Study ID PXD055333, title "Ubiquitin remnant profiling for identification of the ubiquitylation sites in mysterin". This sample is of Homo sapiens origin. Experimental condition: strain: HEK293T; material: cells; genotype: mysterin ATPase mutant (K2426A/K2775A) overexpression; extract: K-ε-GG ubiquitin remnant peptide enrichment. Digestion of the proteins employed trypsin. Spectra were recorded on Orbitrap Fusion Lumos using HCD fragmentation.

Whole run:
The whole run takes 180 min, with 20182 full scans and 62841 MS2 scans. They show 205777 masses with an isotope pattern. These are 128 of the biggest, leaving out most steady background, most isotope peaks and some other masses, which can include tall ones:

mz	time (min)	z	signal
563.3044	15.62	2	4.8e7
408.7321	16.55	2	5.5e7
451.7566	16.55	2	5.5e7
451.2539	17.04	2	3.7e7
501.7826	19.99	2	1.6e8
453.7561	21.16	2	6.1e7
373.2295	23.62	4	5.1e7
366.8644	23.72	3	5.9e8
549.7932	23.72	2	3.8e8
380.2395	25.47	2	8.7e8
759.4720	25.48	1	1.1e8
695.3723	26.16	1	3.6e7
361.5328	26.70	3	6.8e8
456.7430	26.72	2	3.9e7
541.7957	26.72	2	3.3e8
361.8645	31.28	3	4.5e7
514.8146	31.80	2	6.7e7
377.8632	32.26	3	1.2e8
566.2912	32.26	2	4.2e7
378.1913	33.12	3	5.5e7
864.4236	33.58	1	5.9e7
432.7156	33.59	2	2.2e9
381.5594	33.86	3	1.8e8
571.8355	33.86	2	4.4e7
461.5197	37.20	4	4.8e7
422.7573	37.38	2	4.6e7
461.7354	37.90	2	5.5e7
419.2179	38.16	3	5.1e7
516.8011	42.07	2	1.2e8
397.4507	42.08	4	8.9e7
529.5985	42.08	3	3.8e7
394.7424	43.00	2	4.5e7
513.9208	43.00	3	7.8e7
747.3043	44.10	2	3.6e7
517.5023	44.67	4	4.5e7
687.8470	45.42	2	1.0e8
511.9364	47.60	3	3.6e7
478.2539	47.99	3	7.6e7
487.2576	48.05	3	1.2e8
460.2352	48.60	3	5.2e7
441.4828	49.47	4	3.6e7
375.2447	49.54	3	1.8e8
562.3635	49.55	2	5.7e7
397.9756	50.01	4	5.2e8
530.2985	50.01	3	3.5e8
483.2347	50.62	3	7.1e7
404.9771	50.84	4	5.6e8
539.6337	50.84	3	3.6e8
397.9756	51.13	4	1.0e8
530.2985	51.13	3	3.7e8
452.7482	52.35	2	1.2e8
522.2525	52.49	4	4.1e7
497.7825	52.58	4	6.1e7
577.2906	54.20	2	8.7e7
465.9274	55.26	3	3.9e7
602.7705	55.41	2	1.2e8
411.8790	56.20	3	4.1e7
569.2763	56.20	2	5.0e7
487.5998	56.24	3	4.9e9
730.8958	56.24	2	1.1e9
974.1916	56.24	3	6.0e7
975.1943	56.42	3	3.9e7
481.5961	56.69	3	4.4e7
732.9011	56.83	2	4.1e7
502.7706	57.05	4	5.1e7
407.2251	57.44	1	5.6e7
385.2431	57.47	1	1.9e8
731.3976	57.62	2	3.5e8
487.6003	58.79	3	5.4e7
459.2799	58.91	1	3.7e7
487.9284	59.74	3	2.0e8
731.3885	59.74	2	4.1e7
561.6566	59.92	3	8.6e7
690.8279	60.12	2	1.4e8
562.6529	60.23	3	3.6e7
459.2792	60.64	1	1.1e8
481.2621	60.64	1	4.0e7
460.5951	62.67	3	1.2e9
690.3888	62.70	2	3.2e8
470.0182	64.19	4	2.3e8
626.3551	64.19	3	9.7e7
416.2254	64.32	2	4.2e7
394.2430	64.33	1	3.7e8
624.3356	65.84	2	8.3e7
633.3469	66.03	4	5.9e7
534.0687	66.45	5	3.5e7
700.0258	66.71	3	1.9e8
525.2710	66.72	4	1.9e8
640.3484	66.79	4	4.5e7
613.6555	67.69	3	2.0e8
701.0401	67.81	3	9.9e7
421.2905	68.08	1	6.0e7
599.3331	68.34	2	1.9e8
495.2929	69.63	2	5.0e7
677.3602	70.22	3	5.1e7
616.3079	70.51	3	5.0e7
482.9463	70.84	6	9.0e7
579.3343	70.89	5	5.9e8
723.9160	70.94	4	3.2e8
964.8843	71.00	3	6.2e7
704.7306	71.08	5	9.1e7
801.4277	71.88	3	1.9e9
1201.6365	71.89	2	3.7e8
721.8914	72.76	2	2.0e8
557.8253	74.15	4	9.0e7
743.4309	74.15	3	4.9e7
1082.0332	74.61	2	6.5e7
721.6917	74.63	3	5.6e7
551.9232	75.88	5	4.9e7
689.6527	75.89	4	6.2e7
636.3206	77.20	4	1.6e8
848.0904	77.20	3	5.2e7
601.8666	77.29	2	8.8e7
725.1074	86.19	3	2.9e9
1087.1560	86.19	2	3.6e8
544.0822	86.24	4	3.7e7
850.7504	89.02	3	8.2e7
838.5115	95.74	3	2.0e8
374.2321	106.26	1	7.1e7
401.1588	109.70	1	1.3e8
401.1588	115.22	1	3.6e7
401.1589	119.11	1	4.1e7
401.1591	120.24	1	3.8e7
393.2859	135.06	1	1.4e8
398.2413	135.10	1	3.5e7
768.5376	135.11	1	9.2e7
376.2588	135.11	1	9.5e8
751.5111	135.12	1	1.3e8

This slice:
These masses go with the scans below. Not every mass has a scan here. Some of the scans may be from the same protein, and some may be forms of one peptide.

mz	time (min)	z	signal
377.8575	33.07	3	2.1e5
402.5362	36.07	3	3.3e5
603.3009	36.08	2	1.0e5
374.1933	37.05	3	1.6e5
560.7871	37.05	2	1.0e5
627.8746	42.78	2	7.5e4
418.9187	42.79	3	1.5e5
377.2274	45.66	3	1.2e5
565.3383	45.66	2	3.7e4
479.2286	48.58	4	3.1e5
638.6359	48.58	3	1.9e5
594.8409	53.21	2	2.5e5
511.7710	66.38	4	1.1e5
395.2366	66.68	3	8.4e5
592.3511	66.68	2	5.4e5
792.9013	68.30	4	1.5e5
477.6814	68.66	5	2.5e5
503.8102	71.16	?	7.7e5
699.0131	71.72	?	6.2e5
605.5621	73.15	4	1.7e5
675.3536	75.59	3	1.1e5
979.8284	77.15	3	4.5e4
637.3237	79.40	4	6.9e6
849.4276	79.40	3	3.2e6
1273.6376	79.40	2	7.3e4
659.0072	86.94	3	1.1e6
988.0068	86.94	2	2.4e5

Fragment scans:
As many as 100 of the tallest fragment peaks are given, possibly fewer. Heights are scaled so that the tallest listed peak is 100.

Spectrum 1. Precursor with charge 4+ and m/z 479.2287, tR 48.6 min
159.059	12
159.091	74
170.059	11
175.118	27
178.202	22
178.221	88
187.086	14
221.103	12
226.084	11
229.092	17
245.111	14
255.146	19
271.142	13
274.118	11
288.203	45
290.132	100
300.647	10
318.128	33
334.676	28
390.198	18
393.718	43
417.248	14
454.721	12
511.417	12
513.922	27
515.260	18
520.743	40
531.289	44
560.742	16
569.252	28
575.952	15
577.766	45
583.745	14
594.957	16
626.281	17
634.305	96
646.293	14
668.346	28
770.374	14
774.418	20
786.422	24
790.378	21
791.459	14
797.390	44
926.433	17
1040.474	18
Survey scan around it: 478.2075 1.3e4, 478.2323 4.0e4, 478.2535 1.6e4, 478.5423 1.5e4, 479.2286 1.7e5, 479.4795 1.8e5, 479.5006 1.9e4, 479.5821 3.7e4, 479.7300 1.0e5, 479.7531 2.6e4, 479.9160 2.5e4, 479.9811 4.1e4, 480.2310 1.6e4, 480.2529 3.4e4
First choice: MWSK[GG]LNNEEHNELR - confident
Assigned peaks:
  290.132 a2
  634.305 y10++
  159.091 imm. W
  577.766 y9++
  288.203 y2
  797.390 y6
  531.289 y4
  520.743 y8++
  318.128 b2
  334.676 y5++
  569.252 y9-NH3++
  668.346 y5
  175.118 y1
  790.378 y12-NH3++
  390.198 y6-H2O++
  1040.474 y8
  926.433 y7
  229.092 internal NN
  594.957 y13+++
  417.248 y3
  454.721 y7-H2O++
  274.118 internal WS

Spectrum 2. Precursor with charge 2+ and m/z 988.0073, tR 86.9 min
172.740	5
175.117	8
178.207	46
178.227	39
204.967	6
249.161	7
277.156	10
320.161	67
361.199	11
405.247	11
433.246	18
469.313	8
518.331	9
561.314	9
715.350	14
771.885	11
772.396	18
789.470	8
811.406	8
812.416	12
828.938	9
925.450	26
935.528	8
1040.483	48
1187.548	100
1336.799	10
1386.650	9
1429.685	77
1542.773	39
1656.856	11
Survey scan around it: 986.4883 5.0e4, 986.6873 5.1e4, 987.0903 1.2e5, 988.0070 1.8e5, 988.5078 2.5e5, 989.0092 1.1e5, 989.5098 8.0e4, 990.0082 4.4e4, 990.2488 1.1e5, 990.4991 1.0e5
First choice: GVYLLK[GG]FDNSYSLWR - confident
Assigned peaks:
  1187.548 y9
  1429.685 y10
  320.161 b3
  1040.483 y8
  1542.773 y11
  925.450 y7
  433.246 b4
  715.350 y10++
  361.199 y2
  771.885 y11++
  405.247 a4
  277.156 internal YL
  561.314 y4
  935.528 b7
  469.313 internal LLK[GG]
  811.406 y6
  175.117 y1
  249.161 internal YL-CO

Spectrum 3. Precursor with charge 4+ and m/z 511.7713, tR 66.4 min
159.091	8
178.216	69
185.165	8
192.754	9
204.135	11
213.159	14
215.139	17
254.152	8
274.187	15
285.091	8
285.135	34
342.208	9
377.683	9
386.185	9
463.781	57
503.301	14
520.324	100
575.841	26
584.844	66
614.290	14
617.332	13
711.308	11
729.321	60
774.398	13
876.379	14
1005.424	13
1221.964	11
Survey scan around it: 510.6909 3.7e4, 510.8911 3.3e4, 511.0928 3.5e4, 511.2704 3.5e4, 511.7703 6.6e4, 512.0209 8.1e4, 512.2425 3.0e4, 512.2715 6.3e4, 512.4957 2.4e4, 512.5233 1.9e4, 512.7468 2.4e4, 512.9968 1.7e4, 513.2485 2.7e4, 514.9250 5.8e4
First choice: HFTIDDFEIGRPLGK[GG]GK - confident
Assigned peaks:
  520.324 y9++
  584.844 y10++
  729.321 b6
  463.781 y8++
  285.135 b2
  575.841 y10-H2O++
  215.139 internal TI
  614.290 b5
  1005.424 b8
  204.135 y2
  711.308 b6-H2O
  386.185 b3

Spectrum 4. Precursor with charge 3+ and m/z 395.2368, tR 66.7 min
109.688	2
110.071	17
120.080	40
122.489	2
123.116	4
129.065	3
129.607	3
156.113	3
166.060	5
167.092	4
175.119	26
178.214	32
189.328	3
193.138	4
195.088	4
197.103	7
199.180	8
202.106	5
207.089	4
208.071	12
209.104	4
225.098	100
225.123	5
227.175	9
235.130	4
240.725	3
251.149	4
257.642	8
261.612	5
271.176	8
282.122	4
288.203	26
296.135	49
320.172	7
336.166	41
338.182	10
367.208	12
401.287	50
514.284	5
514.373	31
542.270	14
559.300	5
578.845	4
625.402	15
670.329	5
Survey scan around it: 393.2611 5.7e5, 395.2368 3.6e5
First choice: SHAVFQIILR - confident
Assigned peaks:
  225.098 b2
  401.287 y3
  296.135 b3
  120.080 imm. F
  514.373 y4
  175.119 y1
  288.203 y2
  110.071 imm. H
  625.402 y5-NH3
  542.270 b5
  227.175 internal II
  199.180 internal II-CO
  271.176 y2-NH3
  197.103 a2
  670.329 b6
  209.104 internal HA
  207.089 b2-H2O

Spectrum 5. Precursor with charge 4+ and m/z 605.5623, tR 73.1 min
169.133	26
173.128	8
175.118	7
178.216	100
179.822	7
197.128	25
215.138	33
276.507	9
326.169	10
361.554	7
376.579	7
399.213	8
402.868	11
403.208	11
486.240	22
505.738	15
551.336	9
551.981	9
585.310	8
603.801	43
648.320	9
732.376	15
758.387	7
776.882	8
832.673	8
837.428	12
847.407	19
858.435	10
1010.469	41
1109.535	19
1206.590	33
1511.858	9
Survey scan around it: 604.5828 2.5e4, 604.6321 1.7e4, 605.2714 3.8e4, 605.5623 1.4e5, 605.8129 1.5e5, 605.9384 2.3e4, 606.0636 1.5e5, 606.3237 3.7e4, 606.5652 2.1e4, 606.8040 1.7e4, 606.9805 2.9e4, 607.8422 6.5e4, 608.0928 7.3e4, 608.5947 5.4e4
First choice: EITEGK[GG]TVQIPVYDFVSHSR - probable
Assigned peaks:
  603.801 y10++
  1010.469 y8
  215.138 a2
  1206.590 y10
  169.133 internal PV-CO
  197.128 internal PV
  486.240 y4
  847.407 y7
  1109.535 y9
  505.738 y8++
  732.376 y6
  402.868 y10+++
  326.169 b3-H2O
  585.310 y5
  399.213 y3
  175.118 y1

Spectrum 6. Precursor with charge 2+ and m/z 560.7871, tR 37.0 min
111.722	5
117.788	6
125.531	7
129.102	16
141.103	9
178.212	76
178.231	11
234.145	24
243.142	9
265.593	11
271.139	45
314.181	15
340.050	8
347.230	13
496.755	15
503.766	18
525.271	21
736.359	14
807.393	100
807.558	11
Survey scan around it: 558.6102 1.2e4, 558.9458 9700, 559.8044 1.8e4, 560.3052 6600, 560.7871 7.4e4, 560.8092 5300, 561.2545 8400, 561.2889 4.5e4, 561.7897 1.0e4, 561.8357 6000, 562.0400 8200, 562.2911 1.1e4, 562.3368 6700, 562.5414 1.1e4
First choice: AK[GG]AEEMLSK - confident
Assigned peaks:
  807.393 y7
  234.145 y2
  525.271 y8++
  129.102 y1-H2O
  314.181 b2
  736.359 y6
  347.230 y3

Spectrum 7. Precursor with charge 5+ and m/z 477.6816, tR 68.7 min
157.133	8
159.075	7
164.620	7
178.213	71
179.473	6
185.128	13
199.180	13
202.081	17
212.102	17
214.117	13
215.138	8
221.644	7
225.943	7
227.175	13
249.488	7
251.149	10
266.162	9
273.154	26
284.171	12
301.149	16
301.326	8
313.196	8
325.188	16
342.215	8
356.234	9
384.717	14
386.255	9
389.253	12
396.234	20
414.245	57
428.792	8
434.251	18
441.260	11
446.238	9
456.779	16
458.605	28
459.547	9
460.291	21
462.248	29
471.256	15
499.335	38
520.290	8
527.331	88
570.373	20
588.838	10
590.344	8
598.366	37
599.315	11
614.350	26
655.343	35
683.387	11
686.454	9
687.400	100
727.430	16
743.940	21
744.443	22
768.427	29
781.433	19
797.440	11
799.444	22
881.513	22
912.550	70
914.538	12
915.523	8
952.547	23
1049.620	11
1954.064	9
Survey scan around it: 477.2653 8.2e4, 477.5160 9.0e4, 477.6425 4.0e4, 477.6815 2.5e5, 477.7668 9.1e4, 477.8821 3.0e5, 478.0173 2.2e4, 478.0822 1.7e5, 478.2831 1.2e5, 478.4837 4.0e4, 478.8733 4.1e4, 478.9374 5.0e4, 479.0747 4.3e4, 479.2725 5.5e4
First choice: none found

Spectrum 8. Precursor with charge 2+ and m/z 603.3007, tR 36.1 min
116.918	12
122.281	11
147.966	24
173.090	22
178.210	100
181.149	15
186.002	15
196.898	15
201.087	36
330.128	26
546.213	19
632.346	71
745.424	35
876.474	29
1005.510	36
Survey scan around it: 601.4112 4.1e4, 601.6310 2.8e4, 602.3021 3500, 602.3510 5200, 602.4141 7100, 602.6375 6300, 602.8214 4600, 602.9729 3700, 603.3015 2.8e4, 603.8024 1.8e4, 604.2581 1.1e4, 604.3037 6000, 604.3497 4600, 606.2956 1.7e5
First choice: AEEMLSK[GG]QR - confident
Assigned peaks:
  632.346 y4
  1005.510 y7
  201.087 b2
  745.424 y5
  876.474 y6
  330.128 b3
  173.090 a2

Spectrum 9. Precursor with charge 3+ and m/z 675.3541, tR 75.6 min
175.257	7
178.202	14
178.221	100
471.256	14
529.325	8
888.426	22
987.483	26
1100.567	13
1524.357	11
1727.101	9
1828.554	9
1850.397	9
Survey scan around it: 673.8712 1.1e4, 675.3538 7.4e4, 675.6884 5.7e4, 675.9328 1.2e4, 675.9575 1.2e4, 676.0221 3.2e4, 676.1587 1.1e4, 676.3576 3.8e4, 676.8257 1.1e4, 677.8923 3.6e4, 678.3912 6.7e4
First choice: DLK[GG]PENILVDNDFHIK - probable
Assigned peaks:
  987.483 y8
  888.426 y7
  471.256 b3
  1100.567 y9

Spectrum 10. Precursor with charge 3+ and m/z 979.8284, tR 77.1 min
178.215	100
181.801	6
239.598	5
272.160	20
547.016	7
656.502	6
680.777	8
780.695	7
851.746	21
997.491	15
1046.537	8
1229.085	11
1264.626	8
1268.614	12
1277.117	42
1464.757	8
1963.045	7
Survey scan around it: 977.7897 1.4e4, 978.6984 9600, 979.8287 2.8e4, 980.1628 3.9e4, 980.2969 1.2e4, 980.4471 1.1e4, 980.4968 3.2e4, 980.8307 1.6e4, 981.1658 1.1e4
First choice: TGLIPSNYVAEQAESIDNPLHEAAK[GG]R - possible
Assigned peaks:
  1277.117 y22++
  272.160 b3
  1268.614 y22-NH3++
  1464.757 y12
  1046.537 y18++
  1264.626 y10

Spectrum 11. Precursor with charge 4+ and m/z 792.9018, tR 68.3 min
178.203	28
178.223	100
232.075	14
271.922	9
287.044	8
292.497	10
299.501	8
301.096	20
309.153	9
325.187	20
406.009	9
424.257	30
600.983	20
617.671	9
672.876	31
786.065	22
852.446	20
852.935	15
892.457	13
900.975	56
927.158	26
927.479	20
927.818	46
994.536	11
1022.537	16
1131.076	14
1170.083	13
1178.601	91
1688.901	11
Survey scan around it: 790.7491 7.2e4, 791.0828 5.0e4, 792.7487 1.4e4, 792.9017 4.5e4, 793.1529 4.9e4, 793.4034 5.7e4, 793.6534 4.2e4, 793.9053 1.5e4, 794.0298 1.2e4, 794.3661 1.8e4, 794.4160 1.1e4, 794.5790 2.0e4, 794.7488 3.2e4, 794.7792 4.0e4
First choice: AC[Carbamidomethyl]SAPGGLVPSEK[GG]PPMMPQAQPAIPRPNR - possible
Assigned peaks:
  1178.601 y20++
  900.975 y16++
  672.876 y12++
  424.257 internal PGGLV
  927.158 y25+++
  786.065 y20+++
  301.096 b3-H2O
  600.983 y16+++
  325.187 internal PGGL
  852.446 y15++
  232.075 b2
  1170.083 y20-NH3++
  892.457 y16-NH3++

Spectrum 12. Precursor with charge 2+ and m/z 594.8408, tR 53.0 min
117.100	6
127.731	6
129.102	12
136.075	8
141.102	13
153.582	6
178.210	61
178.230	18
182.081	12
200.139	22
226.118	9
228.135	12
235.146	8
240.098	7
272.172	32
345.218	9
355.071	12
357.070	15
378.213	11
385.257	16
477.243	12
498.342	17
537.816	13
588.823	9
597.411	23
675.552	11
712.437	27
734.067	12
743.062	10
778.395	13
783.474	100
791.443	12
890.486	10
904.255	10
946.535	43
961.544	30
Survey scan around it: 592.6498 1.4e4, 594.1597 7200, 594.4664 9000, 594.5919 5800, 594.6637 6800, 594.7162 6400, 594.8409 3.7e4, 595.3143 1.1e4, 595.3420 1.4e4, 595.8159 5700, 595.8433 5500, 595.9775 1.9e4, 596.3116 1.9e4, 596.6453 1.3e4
First choice: K[GG]YADVIIPR - confident
Assigned peaks:
  783.474 y7
  946.535 y8
  272.172 y2
  712.437 y6
  597.411 y5
  498.342 y4
  385.257 y3
  477.243 b3
  378.213 a2
  136.075 imm. Y

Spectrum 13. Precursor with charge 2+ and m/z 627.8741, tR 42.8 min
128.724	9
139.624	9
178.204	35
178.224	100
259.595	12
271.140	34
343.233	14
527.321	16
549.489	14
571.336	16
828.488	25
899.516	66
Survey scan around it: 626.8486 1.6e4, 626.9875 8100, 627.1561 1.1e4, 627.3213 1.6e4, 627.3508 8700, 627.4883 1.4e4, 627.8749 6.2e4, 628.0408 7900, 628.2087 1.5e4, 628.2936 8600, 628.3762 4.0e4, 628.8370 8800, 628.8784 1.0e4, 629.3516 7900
First choice: LK[GG]ATVTPSPVK - confident
Assigned peaks:
  899.516 y9
  828.488 y8
  571.336 y10++
  527.321 y5
  343.233 y3

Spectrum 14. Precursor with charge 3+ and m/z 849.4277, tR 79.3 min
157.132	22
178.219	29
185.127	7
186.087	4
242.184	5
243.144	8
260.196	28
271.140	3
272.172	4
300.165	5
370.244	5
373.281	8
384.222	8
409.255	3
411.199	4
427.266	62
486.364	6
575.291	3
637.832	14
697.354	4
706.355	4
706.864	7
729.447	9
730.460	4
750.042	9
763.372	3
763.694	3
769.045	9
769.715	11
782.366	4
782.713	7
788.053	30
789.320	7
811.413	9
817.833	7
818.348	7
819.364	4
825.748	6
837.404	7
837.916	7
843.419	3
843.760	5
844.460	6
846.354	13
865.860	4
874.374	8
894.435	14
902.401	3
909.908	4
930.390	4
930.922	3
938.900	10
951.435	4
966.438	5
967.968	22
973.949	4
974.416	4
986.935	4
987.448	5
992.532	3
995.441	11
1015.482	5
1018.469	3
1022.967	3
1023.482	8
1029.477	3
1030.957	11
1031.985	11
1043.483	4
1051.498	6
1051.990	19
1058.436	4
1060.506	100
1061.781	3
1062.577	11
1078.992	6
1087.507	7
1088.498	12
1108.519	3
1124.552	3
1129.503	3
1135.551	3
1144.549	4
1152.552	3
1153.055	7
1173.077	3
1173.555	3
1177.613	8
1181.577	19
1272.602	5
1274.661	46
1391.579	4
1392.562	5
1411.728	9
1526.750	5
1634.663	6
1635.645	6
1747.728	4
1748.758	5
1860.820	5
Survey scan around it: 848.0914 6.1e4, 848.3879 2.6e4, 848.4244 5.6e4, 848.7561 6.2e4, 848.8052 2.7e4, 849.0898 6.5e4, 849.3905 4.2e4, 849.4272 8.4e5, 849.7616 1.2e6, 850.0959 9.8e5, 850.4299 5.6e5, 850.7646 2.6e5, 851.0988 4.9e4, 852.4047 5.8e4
First choice: ALK[GG]GQFNFDHPDAFDNELILK - confident
Assigned peaks:
  1060.506 y18++
  427.266 b3
  1274.661 y11
  788.053 y19+++
  260.196 y2
  157.132 a2
  967.968 y16++
  1181.577 y19++
  1051.990 y18-NH3++
  637.832 y11++
  894.435 y15++
  1030.957 b17++
  1062.577 y9
  1031.985 y17++
  1411.728 y12
  729.447 y6
  373.281 y3
  1023.482 y17-NH3++
  1177.613 y10
  837.404 y14++
  1087.507 b18++
  185.127 b2
  706.864 y12++ 13C
  825.748 y20+++
  486.364 y4
  1051.498 y18-H2O++
  1078.992 b18-NH3++
  1526.750 y13
  242.184 y2-H2O
  843.760 prec-NH3+++
  966.438 b16++
  300.165 internal K[GG]G
  1272.602 b10
  186.087 internal GQ
  697.354 y12-H2O++
  706.355 y12++
  272.172 internal K[GG]G-CO
  409.255 b3-H2O
  1135.551 b9
  1173.077 y19-NH3++
  575.291 internal K[GG]GQF
  843.419 prec-H2O+++

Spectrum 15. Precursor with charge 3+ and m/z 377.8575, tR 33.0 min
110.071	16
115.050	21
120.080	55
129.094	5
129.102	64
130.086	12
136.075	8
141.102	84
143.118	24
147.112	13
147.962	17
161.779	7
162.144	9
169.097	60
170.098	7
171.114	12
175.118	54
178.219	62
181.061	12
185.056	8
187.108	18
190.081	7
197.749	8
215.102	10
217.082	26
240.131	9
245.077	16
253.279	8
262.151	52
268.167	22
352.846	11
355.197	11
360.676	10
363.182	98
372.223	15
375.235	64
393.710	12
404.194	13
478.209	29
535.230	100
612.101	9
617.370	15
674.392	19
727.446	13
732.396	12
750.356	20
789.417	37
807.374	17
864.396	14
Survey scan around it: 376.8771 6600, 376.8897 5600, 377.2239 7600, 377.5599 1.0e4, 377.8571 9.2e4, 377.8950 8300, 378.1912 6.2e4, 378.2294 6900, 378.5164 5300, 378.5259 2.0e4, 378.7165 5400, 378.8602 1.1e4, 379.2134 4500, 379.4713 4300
First choice: PAVSK[GG]GDGMR - confident
Assigned peaks:
  535.230 y5
  363.182 y3
  141.102 a2
  169.097 b2
  175.118 y1
  478.209 y4
  268.167 b3
  864.396 y7
  355.197 b4
  170.098 b2 13C

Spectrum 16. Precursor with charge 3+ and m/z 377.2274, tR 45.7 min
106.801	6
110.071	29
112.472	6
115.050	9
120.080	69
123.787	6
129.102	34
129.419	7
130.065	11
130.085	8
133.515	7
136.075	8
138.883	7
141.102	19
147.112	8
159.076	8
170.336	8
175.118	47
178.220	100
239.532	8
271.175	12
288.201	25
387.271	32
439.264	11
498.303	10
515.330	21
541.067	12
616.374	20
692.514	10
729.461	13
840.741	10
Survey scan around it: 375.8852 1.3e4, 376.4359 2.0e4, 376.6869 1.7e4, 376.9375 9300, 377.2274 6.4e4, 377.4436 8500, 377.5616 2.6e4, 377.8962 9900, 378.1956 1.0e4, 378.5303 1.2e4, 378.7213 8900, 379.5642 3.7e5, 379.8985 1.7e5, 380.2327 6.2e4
First choice: ASK[GG]LTQVLR - confident
Assigned peaks:
  175.118 y1
  387.271 y3
  288.201 y2
  515.330 y4
  616.374 y5
  729.461 y6
  271.175 y2-NH3
  498.303 y4-NH3
  159.076 b2

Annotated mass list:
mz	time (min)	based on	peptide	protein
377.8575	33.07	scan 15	PAVSK[GG]GDGMR	AP2A1 (or a close relative)
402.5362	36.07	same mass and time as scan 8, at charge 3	AEEMLSK[GG]QR	GRB2
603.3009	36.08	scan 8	AEEMLSK[GG]QR	GRB2
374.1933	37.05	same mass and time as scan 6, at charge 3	AK[GG]AEEMLSK	GRB2
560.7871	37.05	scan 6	AK[GG]AEEMLSK	GRB2
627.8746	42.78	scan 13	LK[GG]ATVTPSPVK	NUCKS1
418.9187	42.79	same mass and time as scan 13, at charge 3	LK[GG]ATVTPSPVK	NUCKS1
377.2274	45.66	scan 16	ASK[GG]LTQVLR	KIF2A
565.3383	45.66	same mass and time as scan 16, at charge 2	ASK[GG]LTQVLR	KIF2A
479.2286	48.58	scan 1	MWSK[GG]LNNEEHNELR	RIPK1
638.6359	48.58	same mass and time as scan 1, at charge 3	MWSK[GG]LNNEEHNELR	RIPK1
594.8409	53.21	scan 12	K[GG]YADVIIPR	UCK2 (or a close relative)
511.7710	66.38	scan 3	HFTIDDFEIGRPLGK[GG]GK	AURKB
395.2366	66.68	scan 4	SHAVFQIILR	KIF2A
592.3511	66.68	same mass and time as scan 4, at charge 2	SHAVFQIILR	KIF2A
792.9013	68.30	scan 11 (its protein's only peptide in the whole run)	AC[Carbamidomethyl]SAPGGLVPSEK[GG]PPMMPQAQPAIPRPNR (uncertain)	C2CD2L, if the peptide is right (rests on one peptide)
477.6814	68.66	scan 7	unassigned	-
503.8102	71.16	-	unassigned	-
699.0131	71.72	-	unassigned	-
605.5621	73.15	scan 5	EITEGK[GG]TVQIPVYDFVSHSR	UCK2
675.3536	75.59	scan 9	DLK[GG]PENILVDNDFHIK	RIPK1
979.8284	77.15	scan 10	TGLIPSNYVAEQAESIDNPLHEAAK[GG]R (uncertain)	OSTF1, if the peptide is right
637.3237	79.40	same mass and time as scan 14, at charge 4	ALK[GG]GQFNFDHPDAFDNELILK	UCK2
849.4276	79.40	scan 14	ALK[GG]GQFNFDHPDAFDNELILK	UCK2
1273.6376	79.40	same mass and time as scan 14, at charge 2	ALK[GG]GQFNFDHPDAFDNELILK	UCK2
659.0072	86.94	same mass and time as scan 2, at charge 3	GVYLLK[GG]FDNSYSLWR	ACBD3
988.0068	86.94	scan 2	GVYLLK[GG]FDNSYSLWR	ACBD3

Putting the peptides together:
- Scans 1 and 9: 2 peptides of Receptor-interacting serine/threonine-protein kinase 1 (RIPK1, Q13546). These scans cover residues 138-153 and 164-177 of its 671 residues.
- Scans 4 and 16: 2 peptides of Kinesin-like protein KIF2A (KIF2A, O00139). These scans cover residues 435-444 and 506-514 of its 706 residues.
- Scans 5, 12 and 14: 3 peptides of Uridine-cytidine kinase 2 (UCK2, Q9BZX2). These scans cover residues 76-96, 100-119 and 202-210 of its 261 residues. 1 of the peptides could also come from a close relative.
- Scans 6 and 8: 2 peptides of Growth factor receptor-bound protein 2 (GRB2, P62993). These scans cover residues 68-78 of its 217 residues.